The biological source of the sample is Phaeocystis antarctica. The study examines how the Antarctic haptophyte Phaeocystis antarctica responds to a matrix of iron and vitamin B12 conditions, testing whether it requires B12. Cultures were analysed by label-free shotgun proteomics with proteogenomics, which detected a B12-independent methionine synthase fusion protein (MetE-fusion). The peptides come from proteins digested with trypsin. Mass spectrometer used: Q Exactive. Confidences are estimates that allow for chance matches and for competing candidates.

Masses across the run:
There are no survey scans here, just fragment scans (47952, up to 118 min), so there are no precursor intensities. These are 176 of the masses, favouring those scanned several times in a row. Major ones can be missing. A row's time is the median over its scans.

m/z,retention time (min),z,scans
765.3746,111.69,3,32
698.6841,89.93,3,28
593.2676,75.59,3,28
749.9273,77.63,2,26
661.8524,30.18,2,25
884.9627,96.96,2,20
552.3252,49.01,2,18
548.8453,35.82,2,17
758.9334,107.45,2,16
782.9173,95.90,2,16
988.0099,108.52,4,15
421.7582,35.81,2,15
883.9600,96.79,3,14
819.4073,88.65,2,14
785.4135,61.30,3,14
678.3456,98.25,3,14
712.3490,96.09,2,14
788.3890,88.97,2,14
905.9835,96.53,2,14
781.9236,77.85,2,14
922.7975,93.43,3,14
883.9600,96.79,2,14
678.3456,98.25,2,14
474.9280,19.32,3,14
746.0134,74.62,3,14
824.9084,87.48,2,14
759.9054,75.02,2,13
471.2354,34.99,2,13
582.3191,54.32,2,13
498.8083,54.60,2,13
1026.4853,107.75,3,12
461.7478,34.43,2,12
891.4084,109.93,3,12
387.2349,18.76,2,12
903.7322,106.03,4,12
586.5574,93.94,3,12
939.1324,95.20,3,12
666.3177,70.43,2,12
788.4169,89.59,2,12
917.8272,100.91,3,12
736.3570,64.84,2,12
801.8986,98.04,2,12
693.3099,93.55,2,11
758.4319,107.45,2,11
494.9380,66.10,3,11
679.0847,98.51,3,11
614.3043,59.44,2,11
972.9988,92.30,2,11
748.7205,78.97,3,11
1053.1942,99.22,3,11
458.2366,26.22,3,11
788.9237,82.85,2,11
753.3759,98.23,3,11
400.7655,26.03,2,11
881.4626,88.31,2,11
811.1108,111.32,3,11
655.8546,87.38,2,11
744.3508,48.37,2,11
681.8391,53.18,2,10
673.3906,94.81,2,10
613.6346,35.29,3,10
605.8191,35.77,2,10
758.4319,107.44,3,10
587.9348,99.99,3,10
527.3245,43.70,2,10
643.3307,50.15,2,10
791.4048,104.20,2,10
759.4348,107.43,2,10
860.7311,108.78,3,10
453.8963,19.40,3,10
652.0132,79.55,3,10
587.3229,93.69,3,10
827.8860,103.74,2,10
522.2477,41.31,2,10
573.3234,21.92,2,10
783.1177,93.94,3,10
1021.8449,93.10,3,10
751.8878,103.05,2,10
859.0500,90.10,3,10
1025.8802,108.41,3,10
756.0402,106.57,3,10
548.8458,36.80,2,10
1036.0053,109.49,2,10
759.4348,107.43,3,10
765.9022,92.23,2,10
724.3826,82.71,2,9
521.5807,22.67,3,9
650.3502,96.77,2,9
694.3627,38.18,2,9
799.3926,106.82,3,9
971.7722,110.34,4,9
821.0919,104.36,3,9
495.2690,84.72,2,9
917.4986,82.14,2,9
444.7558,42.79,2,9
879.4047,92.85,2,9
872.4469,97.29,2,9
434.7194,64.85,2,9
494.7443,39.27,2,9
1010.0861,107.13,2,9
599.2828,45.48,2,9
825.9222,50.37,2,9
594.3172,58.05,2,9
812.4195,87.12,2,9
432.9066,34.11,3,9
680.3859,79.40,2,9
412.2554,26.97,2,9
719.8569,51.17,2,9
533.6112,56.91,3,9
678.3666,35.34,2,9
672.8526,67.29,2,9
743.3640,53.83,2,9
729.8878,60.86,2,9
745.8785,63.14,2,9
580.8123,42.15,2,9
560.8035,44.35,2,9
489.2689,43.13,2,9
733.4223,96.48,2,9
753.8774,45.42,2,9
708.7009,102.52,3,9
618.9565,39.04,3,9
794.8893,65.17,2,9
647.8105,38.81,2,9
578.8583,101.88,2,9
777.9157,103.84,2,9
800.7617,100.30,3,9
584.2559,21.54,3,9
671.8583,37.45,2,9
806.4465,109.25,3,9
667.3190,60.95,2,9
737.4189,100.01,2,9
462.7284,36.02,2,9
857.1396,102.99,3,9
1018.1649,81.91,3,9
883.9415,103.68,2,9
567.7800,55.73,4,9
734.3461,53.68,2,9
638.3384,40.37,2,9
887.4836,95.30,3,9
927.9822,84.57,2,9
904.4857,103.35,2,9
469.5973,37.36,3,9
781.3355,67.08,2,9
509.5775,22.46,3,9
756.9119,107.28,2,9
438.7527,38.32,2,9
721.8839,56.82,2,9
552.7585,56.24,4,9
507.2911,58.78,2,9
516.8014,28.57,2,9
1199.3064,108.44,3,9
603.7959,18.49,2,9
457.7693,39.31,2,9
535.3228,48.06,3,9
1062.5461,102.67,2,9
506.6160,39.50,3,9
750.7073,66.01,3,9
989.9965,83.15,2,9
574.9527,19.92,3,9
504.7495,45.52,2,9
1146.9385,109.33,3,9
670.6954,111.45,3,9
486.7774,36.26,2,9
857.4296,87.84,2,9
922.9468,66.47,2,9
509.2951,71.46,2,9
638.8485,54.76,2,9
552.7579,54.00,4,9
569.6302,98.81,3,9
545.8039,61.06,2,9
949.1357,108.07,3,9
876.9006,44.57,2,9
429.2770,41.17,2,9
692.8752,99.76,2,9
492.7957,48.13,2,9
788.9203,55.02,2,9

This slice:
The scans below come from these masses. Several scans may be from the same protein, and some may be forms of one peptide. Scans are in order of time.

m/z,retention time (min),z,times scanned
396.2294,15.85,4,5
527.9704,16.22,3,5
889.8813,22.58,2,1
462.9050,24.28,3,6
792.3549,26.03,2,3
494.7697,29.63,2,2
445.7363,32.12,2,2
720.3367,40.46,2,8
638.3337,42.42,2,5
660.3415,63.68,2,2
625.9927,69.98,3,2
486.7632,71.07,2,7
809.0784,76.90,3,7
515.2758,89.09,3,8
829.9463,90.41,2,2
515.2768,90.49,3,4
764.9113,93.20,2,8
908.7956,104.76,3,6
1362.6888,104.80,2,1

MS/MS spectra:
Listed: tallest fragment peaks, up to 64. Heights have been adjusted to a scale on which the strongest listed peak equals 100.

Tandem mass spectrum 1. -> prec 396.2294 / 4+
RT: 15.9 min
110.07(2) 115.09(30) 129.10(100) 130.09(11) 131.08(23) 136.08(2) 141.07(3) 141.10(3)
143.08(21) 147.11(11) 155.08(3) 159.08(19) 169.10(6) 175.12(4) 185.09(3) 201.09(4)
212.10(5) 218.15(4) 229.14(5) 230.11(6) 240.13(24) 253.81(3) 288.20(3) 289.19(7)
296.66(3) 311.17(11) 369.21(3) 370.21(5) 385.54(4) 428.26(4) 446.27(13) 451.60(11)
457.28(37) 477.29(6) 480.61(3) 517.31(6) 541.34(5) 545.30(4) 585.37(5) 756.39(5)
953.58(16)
Labelled peaks: 129.10 y1-H2O, 457.28 y5, 115.09 a2, 240.13 PAA internal, 131.08 AS-CO internal, 143.08 b2, 159.08 AS internal, 953.58 y10, 130.09 y1-NH3, 311.17 PAAA internal, 451.60 y14^3+, 147.11 y1, 289.19 y3, 169.10 PA internal, 477.29 y10^2+, 230.11 b3, 585.37 y6, 541.34 y11^2+, 212.10 b3-H2O, 229.14 y5^2+, 201.09 AE internal, 218.15 y2, 141.10 PA-CO internal, 480.61 y15^3+, 369.21 PTAV internal, 141.07 AS-H2O internal
Proposed sequence: AASAAEKPTAVKPAAAK
Estimated confidence: 99%
Source protein: Uncharacterized protein (PANT1444_LOCUS481, A0A7S0H8E7)

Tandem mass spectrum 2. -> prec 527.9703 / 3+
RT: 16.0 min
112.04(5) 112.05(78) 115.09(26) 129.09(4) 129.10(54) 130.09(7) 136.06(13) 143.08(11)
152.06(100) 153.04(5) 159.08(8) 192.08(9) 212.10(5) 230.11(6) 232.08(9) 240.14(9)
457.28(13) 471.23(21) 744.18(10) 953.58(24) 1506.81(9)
Same neutral mass as scan 1, in a different charge state and at about the same time. The peaks in common include scan 1's b2, b3, y5 and y10.
Labelled peaks: 129.10 y1-H2O, 115.09 a2, 953.58 y10, 457.28 y5, 143.08 b2, 240.14 PAA internal, 130.09 y1-NH3, 230.11 b3, 212.10 b3-H2O
Proposed sequence: AASAAEKPTAVKPAAAK
Estimated confidence: 90%
Source protein: Uncharacterized protein (PANT1444_LOCUS481, A0A7S0H8E7)

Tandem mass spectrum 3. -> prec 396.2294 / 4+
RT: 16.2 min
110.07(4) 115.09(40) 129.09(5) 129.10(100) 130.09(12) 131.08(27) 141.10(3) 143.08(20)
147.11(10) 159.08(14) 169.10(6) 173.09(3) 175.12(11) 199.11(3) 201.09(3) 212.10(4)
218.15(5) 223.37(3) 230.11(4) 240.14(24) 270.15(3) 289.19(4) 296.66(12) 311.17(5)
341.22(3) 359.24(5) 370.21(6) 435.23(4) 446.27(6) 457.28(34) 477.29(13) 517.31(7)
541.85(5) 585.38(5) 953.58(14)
The same precursor as scan 1 and at about the same time. Shared peaks include that scan's b3, y1, y2, y3, y5, y6, y10 and y10^2+.
Labelled peaks: 129.10 y1-H2O, 115.09 a2, 457.28 y5, 240.14 PAA internal, 143.08 b2, 953.58 y10, 477.29 y10^2+, 130.09 y1-NH3, 147.11 y1, 585.38 y6, 311.17 PAAA internal, 218.15 y2, 212.10 b3-H2O, 230.11 b3, 289.19 y3, 270.15 PTA internal
Proposed sequence: AASAAEKPTAVKPAAAK
Estimated confidence: 99%
Source protein: Uncharacterized protein (PANT1444_LOCUS481, A0A7S0H8E7)

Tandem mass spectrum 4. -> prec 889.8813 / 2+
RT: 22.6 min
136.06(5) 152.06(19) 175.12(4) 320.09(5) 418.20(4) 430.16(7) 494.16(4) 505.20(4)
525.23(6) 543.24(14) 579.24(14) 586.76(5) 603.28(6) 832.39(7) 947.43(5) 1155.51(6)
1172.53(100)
Labelled peaks: 1172.53 y11, 543.24 b6-CH4SO, 832.39 y8, 430.16 b5-CH4SO, 603.28 y6, 1155.51 y11-NH3, 947.43 y9, 586.76 y11^2+, 320.09 DM(+15.99)G internal, 494.16 b5, 418.20 y4, 175.12 y1
Proposed sequence: SSDM(+15.99)GLPQDTQGQGADR
Estimated confidence: 90%
Source protein: Uncharacterized protein (PANT1444_LOCUS8521, A0A7S0HFW2)

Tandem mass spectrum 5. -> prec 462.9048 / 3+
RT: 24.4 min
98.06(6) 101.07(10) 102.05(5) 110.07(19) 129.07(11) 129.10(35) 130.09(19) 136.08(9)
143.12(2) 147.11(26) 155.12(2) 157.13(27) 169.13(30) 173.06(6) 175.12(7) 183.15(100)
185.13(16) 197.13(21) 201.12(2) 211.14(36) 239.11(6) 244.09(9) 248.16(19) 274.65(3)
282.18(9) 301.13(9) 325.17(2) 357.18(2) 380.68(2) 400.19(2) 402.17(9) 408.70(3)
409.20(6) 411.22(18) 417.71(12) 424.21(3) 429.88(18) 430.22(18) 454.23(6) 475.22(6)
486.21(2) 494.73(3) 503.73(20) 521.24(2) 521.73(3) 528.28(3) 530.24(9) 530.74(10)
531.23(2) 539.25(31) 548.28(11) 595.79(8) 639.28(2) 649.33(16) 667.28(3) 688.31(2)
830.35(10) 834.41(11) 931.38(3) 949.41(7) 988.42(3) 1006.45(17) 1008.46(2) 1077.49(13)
Labelled peaks: 183.15 PL-CO internal, 211.14 PL internal, 129.10 y1-H2O, 539.25 y10^2+, 169.13 a2, 157.13 LA-CO internal, 147.11 y1, 197.13 b2, 503.73 y9^2+, 130.09 y1-NH3, 110.07 Imm-H, 248.16 y2, 430.22 y12^3+ isotope, 429.88 y12^3+, 411.22 y3, 1006.45 y9, 649.33 y5, 185.13 LA internal, 1077.49 y10, 417.71 y7^2+, 548.28 y4, 129.07 AG internal, 834.41 y7, 530.74 y10-NH3^2+, 101.07 Imm-Q, 282.18 PLA internal, 136.08 Imm-Y, 301.13 HY internal, 530.24 y10-H2O^2+, 244.09 AGD internal, 402.17 THY internal, 595.79 y11^2+, 454.23 PLAGD internal, 475.22 y8^2+, 409.20 y7-NH3^2+, 239.11 TH internal, 173.06 GD internal, 494.73 y9-H2O^2+, 274.65 y4^2+, 408.70 y7-H2O^2+, 380.68 y6-NH3^2+, 325.17 y5^2+, 357.18 LAGD internal
Proposed sequence: VPLAGDGQTHYTK
Estimated confidence: 99%
Source protein: Uncharacterized protein (PANT1444_LOCUS3171, A0A7S0E451)

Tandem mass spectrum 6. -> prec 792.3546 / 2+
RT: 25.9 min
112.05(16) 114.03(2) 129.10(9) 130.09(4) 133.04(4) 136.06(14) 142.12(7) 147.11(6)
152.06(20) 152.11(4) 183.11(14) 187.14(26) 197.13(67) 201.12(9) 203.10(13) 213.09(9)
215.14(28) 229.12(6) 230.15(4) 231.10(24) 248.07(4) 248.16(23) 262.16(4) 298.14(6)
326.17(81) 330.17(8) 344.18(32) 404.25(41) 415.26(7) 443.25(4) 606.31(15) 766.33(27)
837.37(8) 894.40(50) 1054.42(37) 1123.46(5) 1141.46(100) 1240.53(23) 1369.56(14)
Labelled peaks: 1141.46 y11, 326.17 b3-H2O, 197.13 b2-H2O, 894.40 y9, 404.25 y4, 1054.42 y10, 344.18 b3, 215.14 b2, 766.33 y7, 187.14 a2, 231.10 TE internal, 248.16 y2, 1240.53 y12, 606.31 y6, 183.11 VT-H2O internal, 1369.56 y13, 203.10 TE-CO internal, 129.10 y1-H2O, 201.12 VT internal, 213.09 TE-H2O internal, 837.37 y8, 330.17 TEV internal, 415.26 a4, 147.11 y1, 229.12 EV internal, 1123.46 y11-H2O, 443.25 b4, 130.09 y1-NH3, 248.07 SC(+57.02) internal, 133.04 Imm-C(cam), 230.15 y2-H2O
Proposed sequence: LTEVSC(+57.02)GAC(+57.02)SDGVTK
Estimated confidence: 99%
Source protein: Apple domain-containing protein (PANT1444_LOCUS3130, A0A7S0E404)

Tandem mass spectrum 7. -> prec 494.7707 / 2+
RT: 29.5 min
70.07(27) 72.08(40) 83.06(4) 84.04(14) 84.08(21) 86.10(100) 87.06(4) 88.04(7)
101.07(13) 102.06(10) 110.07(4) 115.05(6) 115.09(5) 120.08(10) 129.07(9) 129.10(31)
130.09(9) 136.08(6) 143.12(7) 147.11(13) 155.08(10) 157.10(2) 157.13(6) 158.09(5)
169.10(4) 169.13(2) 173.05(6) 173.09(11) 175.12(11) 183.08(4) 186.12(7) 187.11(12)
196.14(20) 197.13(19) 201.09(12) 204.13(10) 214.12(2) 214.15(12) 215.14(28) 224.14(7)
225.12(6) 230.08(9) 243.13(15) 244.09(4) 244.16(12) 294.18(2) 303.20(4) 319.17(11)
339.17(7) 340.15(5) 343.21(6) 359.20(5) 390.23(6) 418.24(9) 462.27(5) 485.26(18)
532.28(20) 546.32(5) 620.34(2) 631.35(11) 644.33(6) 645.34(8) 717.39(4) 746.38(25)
Labelled peaks: 86.10 Imm-L/I, 72.08 Imm-V, 129.10 y1-H2O, 215.14 a2, 84.08 Imm-K-NH3, 243.13 b2, 84.04 Imm-E-H2O, 147.11 y1, 187.11 y2-NH3, 102.06 Imm-E, 204.13 y2, 130.09 y1-NH3, 186.12 y2-H2O, 225.12 b2-H2O, 390.23 y4, 546.32 y6, 303.20 y3
Proposed sequence: LEAEGVSVGK
Estimated confidence: 99%
Source protein: Uncharacterized protein (PANT1444_LOCUS5372, A0A7S0HBY1)

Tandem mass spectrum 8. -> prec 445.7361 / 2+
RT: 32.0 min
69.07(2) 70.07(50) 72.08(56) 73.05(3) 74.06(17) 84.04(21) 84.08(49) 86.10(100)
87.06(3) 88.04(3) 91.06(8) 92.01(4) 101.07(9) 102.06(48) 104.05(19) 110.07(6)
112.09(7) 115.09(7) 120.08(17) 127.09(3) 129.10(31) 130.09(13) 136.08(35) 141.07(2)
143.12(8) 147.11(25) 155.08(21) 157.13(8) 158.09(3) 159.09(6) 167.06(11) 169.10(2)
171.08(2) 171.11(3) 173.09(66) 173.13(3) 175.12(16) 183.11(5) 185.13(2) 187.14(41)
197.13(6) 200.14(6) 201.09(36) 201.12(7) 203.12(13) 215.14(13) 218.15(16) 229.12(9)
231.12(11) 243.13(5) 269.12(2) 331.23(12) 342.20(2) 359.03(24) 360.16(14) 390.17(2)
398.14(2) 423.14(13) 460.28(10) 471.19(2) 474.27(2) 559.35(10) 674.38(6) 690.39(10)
Labelled peaks: 86.10 Imm-L/I, 173.09 a2, 72.08 Imm-V, 84.08 Imm-K-NH3, 102.06 Imm-E, 201.09 b2, 129.10 y1-H2O, 147.11 y1, 84.04 Imm-E-H2O, 104.05 Imm-M, 218.15 y2, 360.16 EMV internal, 130.09 y1-NH3, 331.23 y3, 460.28 y4, 690.39 y6, 559.35 y5, 201.12 y2-NH3, 200.14 y2-H2O, 342.20 VEL internal
Proposed sequence: AEMVELAK
Estimated confidence: 99%
Source protein: Uncharacterized protein (PANT1444_LOCUS3171, A0A7S0E451)

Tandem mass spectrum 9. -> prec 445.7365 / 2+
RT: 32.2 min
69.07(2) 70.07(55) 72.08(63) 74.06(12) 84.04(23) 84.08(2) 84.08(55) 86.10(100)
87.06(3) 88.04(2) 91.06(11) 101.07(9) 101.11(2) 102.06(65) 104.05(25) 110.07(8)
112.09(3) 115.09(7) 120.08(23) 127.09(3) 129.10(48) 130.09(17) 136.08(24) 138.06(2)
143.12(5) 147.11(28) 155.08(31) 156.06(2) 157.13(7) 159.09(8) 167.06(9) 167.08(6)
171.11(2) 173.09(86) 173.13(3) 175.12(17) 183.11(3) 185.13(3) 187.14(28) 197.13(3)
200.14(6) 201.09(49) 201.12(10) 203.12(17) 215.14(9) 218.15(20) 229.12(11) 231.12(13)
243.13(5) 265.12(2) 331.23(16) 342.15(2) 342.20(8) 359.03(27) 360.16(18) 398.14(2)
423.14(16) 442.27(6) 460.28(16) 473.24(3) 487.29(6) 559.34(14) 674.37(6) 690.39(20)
Same precursor as scan 8 and at about the same time. Shared peaks include that scan's b2, y1, y2, y3, y4, y5 and y6.
Labelled peaks: 86.10 Imm-L/I, 173.09 a2, 102.06 Imm-E, 72.08 Imm-V, 84.08 Imm-K-NH3, 201.09 b2, 129.10 y1-H2O, 147.11 y1, 104.05 Imm-M, 84.04 Imm-E-H2O, 218.15 y2, 690.39 y6, 360.16 EMV internal, 203.12 MV-CO internal, 130.09 y1-NH3, 460.28 y4, 331.23 y3, 559.34 y5, 231.12 MV internal, 229.12 VE internal, 201.12 y2-NH3, 215.14 EL-CO internal, 342.20 VEL internal, 157.13 LA-CO internal, 442.27 y4-H2O, 200.14 y2-H2O, 243.13 EL internal, 185.13 LA internal, 473.24 MVEL internal, 342.15 EMV-H2O internal, 101.11 Imm-K
Proposed sequence: AEMVELAK
Estimated confidence: 99%
Source protein: Uncharacterized protein (PANT1444_LOCUS3171, A0A7S0E451)

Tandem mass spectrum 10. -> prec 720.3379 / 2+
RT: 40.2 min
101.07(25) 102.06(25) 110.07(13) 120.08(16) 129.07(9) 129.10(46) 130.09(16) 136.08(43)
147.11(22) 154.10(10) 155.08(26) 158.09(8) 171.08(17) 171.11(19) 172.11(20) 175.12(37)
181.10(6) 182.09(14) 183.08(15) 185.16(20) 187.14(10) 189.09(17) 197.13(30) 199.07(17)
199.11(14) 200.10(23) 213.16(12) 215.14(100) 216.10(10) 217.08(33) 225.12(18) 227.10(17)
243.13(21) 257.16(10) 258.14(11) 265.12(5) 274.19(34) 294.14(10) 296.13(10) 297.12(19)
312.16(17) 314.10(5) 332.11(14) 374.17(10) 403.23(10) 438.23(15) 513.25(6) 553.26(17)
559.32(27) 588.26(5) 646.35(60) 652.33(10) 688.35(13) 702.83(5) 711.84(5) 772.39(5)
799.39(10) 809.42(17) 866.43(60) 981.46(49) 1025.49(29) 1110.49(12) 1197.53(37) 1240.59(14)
Labelled peaks: 129.10 y1-H2O, 136.08 Imm-Y, 1025.49 y8, 102.06 Imm-E, 101.07 a1, 200.10 b2, 147.11 y1, 172.11 a2, 297.12 b3-NH3, 553.26 y4, 120.08 Imm-F, 130.09 y1-NH3, 438.23 y3, 183.08 b2-NH3, 182.09 b2-H2O, 1240.59 y10, 258.14 y2-NH3, 374.17 PEF internal, 257.16 y2-H2O, 296.13 b3-H2O, 652.33 y5, 799.39 y6, 513.25 y8^2+, 588.26 PEFVD internal, 711.84 parent-NH3^2+
Proposed sequence: QANTPEFVDYQK
Estimated confidence: 90%
Source protein: Serine hydroxymethyltransferase (PANT1444_LOCUS937, A0A7S0H645)

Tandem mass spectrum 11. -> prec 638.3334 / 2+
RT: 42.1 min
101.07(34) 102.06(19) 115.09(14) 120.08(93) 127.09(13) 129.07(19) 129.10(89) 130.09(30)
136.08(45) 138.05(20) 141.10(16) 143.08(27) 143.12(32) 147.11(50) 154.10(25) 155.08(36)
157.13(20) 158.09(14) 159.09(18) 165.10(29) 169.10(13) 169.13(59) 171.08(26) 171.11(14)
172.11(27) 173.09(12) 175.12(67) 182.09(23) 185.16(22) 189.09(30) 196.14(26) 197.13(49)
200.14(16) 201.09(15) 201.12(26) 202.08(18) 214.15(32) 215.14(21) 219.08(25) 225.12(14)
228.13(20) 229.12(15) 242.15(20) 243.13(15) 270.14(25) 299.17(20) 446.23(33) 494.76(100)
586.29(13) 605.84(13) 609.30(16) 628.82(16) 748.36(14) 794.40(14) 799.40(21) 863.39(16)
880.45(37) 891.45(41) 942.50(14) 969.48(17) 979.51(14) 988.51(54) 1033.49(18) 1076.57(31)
Labelled peaks: 175.12 y1, 101.07 a1, 214.15 a2, 242.15 b2, 299.17 b3, 102.06 Imm-E, 1033.49 y9, 628.82 parent-H2O^2+, 863.39 y7, 158.09 y1-NH3, 225.12 b2-NH3, 748.36 y6
Proposed sequence: QLGIDETPM(+15.99)VR picked at isotope +1
Estimated confidence: 40%
Source protein: Phosphatase PP2A regulatory subunit A/Splicing factor 3B subunit 1-like HEAT repeat domain-containing protein (PANT1444_LOCUS19572, A0A7S0I228), if the peptide is right

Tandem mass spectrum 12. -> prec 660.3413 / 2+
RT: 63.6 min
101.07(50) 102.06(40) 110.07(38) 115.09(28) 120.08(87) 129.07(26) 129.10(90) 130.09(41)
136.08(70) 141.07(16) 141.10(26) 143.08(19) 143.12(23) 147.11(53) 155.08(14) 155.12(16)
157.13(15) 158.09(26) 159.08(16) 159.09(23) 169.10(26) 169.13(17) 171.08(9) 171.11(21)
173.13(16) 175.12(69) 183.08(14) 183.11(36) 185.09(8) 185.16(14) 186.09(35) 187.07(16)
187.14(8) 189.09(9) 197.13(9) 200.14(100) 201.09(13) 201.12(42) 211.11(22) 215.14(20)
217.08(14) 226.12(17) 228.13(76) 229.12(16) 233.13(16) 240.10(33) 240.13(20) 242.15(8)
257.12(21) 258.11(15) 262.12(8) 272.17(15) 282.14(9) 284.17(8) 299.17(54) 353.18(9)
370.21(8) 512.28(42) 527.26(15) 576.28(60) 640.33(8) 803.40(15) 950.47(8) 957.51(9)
Labelled peaks: 200.14 a2, 129.10 y1-H2O, 120.08 Imm-F, 228.13 b2, 576.28 y6, 299.17 b3, 147.11 y1, 512.28 y6-CH4SO, 130.09 y1-NH3, 211.11 b2-NH3, 226.12 PGA internal, 803.40 y8, 282.14 b3-NH3, 957.51 y10-CH4SO, 353.18 b4-NH3, 950.47 y9, 370.21 b4
Proposed sequence: NLAAFNLPGAM(+15.99)GK
Estimated confidence: 99%
Source protein: Uncharacterized protein (PANT1444_LOCUS3472, A0A7S0E3T2)

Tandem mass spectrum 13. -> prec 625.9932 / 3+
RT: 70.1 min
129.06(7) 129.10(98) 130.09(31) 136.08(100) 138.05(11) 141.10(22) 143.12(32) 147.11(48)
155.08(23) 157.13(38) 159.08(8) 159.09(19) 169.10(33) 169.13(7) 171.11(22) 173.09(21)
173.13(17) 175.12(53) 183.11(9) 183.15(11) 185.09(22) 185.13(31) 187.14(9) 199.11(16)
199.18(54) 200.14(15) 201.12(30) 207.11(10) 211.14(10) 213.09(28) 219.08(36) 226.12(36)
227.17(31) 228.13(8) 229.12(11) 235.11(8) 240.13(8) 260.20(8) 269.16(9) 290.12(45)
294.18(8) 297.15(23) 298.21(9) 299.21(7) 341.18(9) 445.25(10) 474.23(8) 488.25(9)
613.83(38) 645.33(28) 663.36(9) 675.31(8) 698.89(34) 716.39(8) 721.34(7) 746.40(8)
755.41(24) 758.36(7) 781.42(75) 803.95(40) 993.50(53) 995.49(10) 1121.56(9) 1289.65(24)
Labelled peaks: 129.10 y1-H2O, 781.42 y6, 199.18 a2, 993.50 y8, 147.11 y1, 290.12 AM(+15.99)A internal, 226.12 PAG internal, 130.09 y1-NH3, 227.17 b2, 645.33 y12^2+, 1289.65 y12, 755.41 b8, 297.15 APAG internal, 445.25 b4, 298.21 b3, 488.25 y8-H2O^2+, 341.18 PDK internal, 1121.56 y10, 240.13 AAP internal, 294.18 y2
Proposed sequence: LLAM(+15.99)AAPAGAPDPDKFFK
Estimated confidence: 99%
Source protein: Uncharacterized protein (PANT1444_LOCUS3472, A0A7S0E3T2)

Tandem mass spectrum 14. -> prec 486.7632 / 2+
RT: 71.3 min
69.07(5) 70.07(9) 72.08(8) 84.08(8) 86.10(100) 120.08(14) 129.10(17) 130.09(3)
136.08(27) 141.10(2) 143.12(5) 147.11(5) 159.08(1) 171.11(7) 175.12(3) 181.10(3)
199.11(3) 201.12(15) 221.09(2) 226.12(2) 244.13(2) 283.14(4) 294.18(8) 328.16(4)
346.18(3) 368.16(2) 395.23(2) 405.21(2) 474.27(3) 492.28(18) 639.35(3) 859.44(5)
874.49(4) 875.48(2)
Labelled peaks: 86.10 Imm-L/I, 136.08 Imm-Y, 492.28 y4, 129.10 y1-H2O, 120.08 Imm-F, 70.07 Imm-P, 84.08 Imm-K-NH3, 294.18 y2, 171.11 b2, 143.12 a2, 859.44 y7, 147.11 y1, 328.16 FPT-H2O internal, 639.35 y5, 474.27 y4-H2O, 181.10 PT-H2O internal, 130.09 y1-NH3, 346.18 FPT internal, 199.11 PT internal, 221.09 GY internal, 395.23 y3, 368.16 GYF internal
Proposed sequence: IGYFPTFK
Estimated confidence: 99%
Source protein: Uncharacterized protein (PANT1444_LOCUS3171, A0A7S0E451)

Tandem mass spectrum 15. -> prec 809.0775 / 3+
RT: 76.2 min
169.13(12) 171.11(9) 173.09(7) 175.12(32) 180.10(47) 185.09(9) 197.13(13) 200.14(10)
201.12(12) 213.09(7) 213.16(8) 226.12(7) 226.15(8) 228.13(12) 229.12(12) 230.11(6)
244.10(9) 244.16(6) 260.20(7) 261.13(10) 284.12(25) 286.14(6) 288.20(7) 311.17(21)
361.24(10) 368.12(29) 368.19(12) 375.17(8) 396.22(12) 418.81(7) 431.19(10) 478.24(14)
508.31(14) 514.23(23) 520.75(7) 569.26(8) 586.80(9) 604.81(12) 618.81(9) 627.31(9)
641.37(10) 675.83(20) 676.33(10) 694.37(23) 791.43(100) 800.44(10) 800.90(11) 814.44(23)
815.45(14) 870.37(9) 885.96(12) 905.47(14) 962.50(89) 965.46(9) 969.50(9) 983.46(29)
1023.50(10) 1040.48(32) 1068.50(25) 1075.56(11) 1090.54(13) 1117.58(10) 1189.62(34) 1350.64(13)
Labelled peaks: 791.43 y7, 962.50 y9, 1189.62 y11, 1040.48 b9, 983.46 b8, 284.12 PGE internal, 694.37 y6, 311.17 b3-CH4SO, 675.83 b12^2+, 508.31 y4, 905.47 y8, 197.13 b2-CH4SO, 1350.64 b12, 368.19 GPVN internal, 396.22 y7^2+, 228.13 NI internal, 1075.56 y10, 200.14 NI-CO internal, 261.13 b2, 431.19 PGEF internal, 361.24 y3, 870.37 b7, 965.46 b8-H2O, 618.81 b11^2+, 586.80 y11-NH3^2+, 171.11 IG internal, 569.26 b10^2+, 375.17 b3, 520.75 b9^2+, 260.20 y2
Proposed sequence: LM(+15.99)NQEHTIGPVNIGNPGEFTIK
Estimated confidence: 99%
Source protein: NAD-dependent epimerase/dehydratase domain-containing protein (PANT1444_LOCUS9660, A0A7S0EJQ0)

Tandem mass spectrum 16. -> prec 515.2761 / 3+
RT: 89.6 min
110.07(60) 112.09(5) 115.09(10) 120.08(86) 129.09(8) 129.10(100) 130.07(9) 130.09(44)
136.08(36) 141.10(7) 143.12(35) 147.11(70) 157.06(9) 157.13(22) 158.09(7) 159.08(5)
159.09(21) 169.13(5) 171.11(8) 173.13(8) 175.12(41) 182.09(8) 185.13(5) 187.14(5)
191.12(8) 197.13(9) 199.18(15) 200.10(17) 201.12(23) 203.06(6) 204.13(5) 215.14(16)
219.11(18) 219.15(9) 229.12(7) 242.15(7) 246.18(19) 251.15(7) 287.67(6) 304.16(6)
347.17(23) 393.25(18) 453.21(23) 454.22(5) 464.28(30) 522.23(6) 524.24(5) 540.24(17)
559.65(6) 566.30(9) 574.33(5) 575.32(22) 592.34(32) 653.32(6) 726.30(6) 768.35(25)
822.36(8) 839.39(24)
Labelled peaks: 129.10 y1-H2O, 120.08 Imm-F, 147.11 y1, 110.07 Imm-H, 130.09 y1-NH3, 592.34 y5, 464.28 y4, 768.35 b7, 839.39 b8, 347.17 QAF internal, 453.21 b4, 201.12 SL internal, 575.32 y5-NH3, 157.13 AL-CO internal, 246.18 y2, 393.25 y3, 219.11 AF internal, 540.24 b5, 200.10 QA internal, 197.13 y3^2+, 191.12 AF-CO internal, 173.13 SL-CO internal, 229.12 DL internal, 242.15 LQ internal, 251.15 LH internal, 522.23 b5-H2O, 203.06 b2, 653.32 b6, 185.13 AL internal
Proposed sequence: SDLHSLDALQAFVK
Estimated confidence: 99%
Source protein: Uncharacterized protein (PANT1444_LOCUS15605, A0A7S0F0A6)

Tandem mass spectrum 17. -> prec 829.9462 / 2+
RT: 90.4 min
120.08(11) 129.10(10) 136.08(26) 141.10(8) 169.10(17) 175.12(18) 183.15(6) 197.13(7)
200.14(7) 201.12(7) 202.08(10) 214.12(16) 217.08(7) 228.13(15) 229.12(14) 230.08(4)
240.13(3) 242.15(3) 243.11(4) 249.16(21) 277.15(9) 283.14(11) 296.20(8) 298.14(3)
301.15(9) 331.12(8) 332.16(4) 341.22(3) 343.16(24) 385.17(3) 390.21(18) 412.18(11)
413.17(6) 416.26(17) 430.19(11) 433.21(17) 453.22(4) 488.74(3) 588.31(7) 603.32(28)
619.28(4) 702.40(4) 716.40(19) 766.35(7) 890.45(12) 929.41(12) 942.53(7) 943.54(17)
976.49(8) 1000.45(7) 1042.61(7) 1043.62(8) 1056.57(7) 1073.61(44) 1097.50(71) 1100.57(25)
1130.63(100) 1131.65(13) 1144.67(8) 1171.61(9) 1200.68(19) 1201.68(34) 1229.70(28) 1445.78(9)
Labelled peaks: 1130.63 y12, 1073.61 y11, 1229.70 y13, 603.32 y7, 716.40 y8, 175.12 y1, 433.21 y5, 214.12 b2, 228.13 GIG internal, 120.08 Imm-F, 412.18 b4-H2O, 283.14 b3-H2O, 430.19 b4, 202.08 GGS internal, 301.15 b3, 1445.78 y15, 331.12 NSE internal, 1056.57 b10, 413.17 b4-NH3, 341.22 LGIG internal
Proposed sequence: VNSEVGPFLLGIGGGSR
Estimated confidence: 99%
Source protein: Uncharacterized protein (PANT1444_LOCUS15605, A0A7S0F0A6)
Probably co-isolated: YLGETVNQAVITVPAYFNDSQR/3 at m/z 829.08, with 277.15 b2, 390.21 y3, 619.28 y5, 766.35 y6, 929.41 y7, 1000.45 y8, 1097.50 y9

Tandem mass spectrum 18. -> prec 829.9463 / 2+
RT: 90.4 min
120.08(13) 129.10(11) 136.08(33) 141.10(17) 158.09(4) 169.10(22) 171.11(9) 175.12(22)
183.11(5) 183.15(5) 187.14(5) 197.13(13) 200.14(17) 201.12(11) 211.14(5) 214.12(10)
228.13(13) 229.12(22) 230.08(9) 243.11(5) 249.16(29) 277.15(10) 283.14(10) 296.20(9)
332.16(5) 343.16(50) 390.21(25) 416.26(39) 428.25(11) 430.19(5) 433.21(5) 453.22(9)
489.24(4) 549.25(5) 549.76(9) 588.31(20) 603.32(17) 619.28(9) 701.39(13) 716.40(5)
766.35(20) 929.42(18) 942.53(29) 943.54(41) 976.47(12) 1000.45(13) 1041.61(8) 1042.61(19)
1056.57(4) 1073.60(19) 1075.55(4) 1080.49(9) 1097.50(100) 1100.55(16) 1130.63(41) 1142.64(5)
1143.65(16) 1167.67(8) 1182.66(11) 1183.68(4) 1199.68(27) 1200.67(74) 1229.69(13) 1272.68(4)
Same precursor as scan 17 and at about the same time. Shared peaks include that scan's b10, y1, y5, y7, y8, y11, y12 and y13.
Labelled peaks: 1130.63 y12, 175.12 y1, 1073.60 y11, 603.32 y7, 1229.69 y13, 120.08 Imm-F, 283.14 b3-H2O, 214.12 b2, 430.19 b4, 433.21 y5, 716.40 y8, 1056.57 b10, 158.09 y1-NH3
Proposed sequence: VNSEVGPFLLGIGGGSR
Estimated confidence: 99%
Source protein: Uncharacterized protein (PANT1444_LOCUS15605, A0A7S0F0A6)
Probably co-isolated: YLGETVNQAVITVPAYFNDSQR/3 at m/z 829.08, with 277.15 b2, 390.21 y3, 619.28 y5, 976.47 b9, 1000.45 y8, 1097.50 y9

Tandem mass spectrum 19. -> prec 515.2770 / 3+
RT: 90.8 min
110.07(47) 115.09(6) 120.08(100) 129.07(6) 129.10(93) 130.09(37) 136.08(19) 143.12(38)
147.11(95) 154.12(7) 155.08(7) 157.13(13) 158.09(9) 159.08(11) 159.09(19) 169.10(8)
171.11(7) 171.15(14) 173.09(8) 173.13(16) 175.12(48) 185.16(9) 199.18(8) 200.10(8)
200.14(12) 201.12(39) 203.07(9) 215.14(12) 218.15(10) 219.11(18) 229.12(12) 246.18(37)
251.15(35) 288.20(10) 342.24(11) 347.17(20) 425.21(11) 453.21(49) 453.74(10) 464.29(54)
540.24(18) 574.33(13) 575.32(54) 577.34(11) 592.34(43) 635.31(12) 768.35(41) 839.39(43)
Same precursor as scan 16. The peaks in common include scan 16's b4, b5, b7, b8, y1, y2, y4 and y5.
Labelled peaks: 120.08 Imm-F, 147.11 y1, 129.10 y1-H2O, 575.32 y5-NH3, 464.29 y4, 453.21 b4, 110.07 Imm-H, 839.39 b8, 592.34 y5, 768.35 b7, 201.12 SL internal, 246.18 y2, 130.09 y1-NH3, 251.15 LH internal, 347.17 QAF internal, 540.24 b5, 219.11 AF internal, 173.13 SL-CO internal, 635.31 b6-H2O, 229.12 DL internal, 425.21 a4, 203.07 b2, 200.10 QA internal
Proposed sequence: SDLHSLDALQAFVK
Estimated confidence: 99%
Source protein: Uncharacterized protein (PANT1444_LOCUS15605, A0A7S0F0A6)

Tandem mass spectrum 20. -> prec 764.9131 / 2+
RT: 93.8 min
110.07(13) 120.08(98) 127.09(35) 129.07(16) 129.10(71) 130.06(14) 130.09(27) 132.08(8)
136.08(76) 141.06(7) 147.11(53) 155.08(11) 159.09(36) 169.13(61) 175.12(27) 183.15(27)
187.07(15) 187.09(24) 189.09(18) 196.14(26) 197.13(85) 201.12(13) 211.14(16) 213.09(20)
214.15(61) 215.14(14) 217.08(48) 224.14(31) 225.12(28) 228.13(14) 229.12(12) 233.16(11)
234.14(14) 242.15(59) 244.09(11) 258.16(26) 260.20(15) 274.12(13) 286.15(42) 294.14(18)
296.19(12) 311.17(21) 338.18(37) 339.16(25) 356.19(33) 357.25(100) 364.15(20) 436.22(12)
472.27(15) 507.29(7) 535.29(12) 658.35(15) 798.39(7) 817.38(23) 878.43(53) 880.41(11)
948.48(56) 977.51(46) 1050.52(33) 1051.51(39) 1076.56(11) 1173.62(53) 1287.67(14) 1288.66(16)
Labelled peaks: 357.25 y3, 197.13 PV internal, 136.08 Imm-Y, 129.10 y1-H2O, 214.15 a2, 169.13 PV-CO internal, 242.15 b2, 1173.62 y10, 147.11 y1, 878.43 y7, 977.51 y8, 338.18 b3-H2O, 159.09 Imm-W, 356.19 b3, 224.14 b2-H2O, 225.12 b2-NH3, 183.15 PL-CO internal, 130.09 y1-NH3, 339.16 b3-NH3, 311.17 NPV internal, 213.09 DP internal, 211.14 PL internal, 658.35 y5, 472.27 y4, 260.20 y2, 228.13 LN internal, 1287.67 y11, 296.19 PVV internal, 535.29 b5-NH3, 436.22 b4-NH3, 1076.56 y9
Proposed sequence: QLNPVVGYWDPLK
Estimated confidence: 99%
Source protein: Uncharacterized protein (PANT1444_LOCUS3171, A0A7S0E451)

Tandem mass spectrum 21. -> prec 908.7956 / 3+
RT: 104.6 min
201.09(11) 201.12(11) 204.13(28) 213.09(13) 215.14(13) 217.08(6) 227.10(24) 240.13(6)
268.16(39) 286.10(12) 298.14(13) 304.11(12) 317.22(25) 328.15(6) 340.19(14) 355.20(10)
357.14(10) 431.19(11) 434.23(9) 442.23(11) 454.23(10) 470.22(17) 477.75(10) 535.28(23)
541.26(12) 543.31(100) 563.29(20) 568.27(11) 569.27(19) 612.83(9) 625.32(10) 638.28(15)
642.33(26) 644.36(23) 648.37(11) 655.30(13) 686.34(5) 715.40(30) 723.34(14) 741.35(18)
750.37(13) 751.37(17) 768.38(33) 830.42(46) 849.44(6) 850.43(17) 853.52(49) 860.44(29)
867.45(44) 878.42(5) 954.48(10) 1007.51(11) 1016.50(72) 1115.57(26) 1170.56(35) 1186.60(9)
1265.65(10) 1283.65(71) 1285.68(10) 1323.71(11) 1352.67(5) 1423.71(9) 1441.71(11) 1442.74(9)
Labelled peaks: 543.31 y5, 1016.50 y9, 1283.65 b13, 830.42 y8, 867.45 b9, 268.16 PAV internal, 1170.56 b12, 768.38 b8, 715.40 y7, 204.13 y2, 1115.57 y10, 642.33 y12^2+, 317.22 y3, 227.10 PE internal, 644.36 y6, 470.22 b5, 751.37 b8-NH3, 850.43 b9-NH3, 638.28 b7-NH3, 340.19 PEI internal, 655.30 b7, 750.37 b8-H2O, 213.09 PD internal, 304.11 STD internal, 286.10 STD-H2O internal, 541.26 b6, 201.12 LS internal, 442.23 a5, 1441.71 b15, 568.27 PDGIAN internal, 954.48 b10, 357.14 b4, 454.23 PDGIA internal, 1186.60 y11, 1423.71 b15-H2O, 217.08 TD internal, 328.15 TPE internal, 849.44 b9-H2O, 240.13 APA internal, 1352.67 b14-H2O
Proposed sequence: SPDGIANLVSTDLSAPAVWDATPEIGK
Estimated confidence: 99%
Source protein: Uncharacterized protein (PANT1444_LOCUS3171, A0A7S0E451)

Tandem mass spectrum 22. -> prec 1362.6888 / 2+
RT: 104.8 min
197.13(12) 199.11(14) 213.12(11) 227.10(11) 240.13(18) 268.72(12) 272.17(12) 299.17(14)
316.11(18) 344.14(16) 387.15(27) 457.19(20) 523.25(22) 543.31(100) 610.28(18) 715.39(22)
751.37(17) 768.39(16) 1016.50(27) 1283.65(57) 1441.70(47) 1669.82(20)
Same neutral mass as scan 21, in a different charge state and at about the same time. The peaks in common include that scan's b8, b13, b15, y5, y7 and y9.
Labelled peaks: 543.31 y5, 1283.65 b13, 1441.70 b15, 1016.50 y9, 523.25 b6-H2O, 715.39 y7, 1669.82 y16, 240.13 APA internal, 751.37 b8-NH3, 768.39 b8, 299.17 IAN internal, 199.11 TP internal
Proposed sequence: SPDGIANLVSTDLSAPAVWDATPEIGK
Estimated confidence: 90%
Source protein: Uncharacterized protein (PANT1444_LOCUS3171, A0A7S0E451)

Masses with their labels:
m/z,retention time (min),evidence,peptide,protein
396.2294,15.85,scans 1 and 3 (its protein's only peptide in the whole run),AASAAEKPTAVKPAAAK,Uncharacterized protein (A0A7S0H8E7) (rests on one peptide)
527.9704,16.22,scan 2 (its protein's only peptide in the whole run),AASAAEKPTAVKPAAAK,Uncharacterized protein (A0A7S0H8E7) (rests on one peptide)
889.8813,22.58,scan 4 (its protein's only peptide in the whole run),SSDM(+15.99)GLPQDTQGQGADR,Uncharacterized protein (A0A7S0HFW2) (rests on one peptide)
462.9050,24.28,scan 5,VPLAGDGQTHYTK,Uncharacterized protein (A0A7S0E451)
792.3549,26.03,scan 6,LTEVSC(+57.02)GAC(+57.02)SDGVTK,Apple domain-containing protein (A0A7S0E404)
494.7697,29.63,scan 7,LEAEGVSVGK,Uncharacterized protein (A0A7S0HBY1)
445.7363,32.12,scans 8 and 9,AEMVELAK,Uncharacterized protein (A0A7S0E451)
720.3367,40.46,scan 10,QANTPEFVDYQK,Serine hydroxymethyltransferase (A0A7S0H645)
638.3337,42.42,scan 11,QLGIDETPM(+15.99)VR picked at isotope +1 (only a guess),"Phosphatase PP2A regulatory subunit A/Splicing factor 3B subunit 1-like HEAT repeat domain-containing protein (A0A7S0I228), if the peptide is right"
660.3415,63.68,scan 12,NLAAFNLPGAM(+15.99)GK,Uncharacterized protein (A0A7S0E3T2)
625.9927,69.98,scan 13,LLAM(+15.99)AAPAGAPDPDKFFK,Uncharacterized protein (A0A7S0E3T2)
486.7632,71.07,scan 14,IGYFPTFK,Uncharacterized protein (A0A7S0E451)
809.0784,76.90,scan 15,LM(+15.99)NQEHTIGPVNIGNPGEFTIK,NAD-dependent epimerase/dehydratase domain-containing protein (A0A7S0EJQ0)
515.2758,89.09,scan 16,SDLHSLDALQAFVK,Uncharacterized protein (A0A7S0F0A6)
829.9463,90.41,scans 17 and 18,VNSEVGPFLLGIGGGSR,Uncharacterized protein (A0A7S0F0A6)
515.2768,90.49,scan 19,SDLHSLDALQAFVK,Uncharacterized protein (A0A7S0F0A6)
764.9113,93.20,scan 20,QLNPVVGYWDPLK,Uncharacterized protein (A0A7S0E451)
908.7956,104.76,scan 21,SPDGIANLVSTDLSAPAVWDATPEIGK,Uncharacterized protein (A0A7S0E451)
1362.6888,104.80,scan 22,SPDGIANLVSTDLSAPAVWDATPEIGK,Uncharacterized protein (A0A7S0E451)

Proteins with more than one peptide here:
- Scans 5, 8, 9, 14, 20, 21 and 22: 5 peptides of Uncharacterized protein (PANT1444_LOCUS3171, A0A7S0E451). These scans cover residues 34-54, 99-125, 143-155 and 159-166 of its 256 residues.
- Scans 12 and 13: 2 peptides of Uncharacterized protein (PANT1444_LOCUS3472, A0A7S0E3T2). These scans cover residues 55-72 and 191-203 of its 331 residues.
- Scans 16, 17, 18 and 19: 2 peptides of Uncharacterized protein (PANT1444_LOCUS15605, A0A7S0F0A6). These scans cover residues 22-38 and 69-82 of its 108 residues.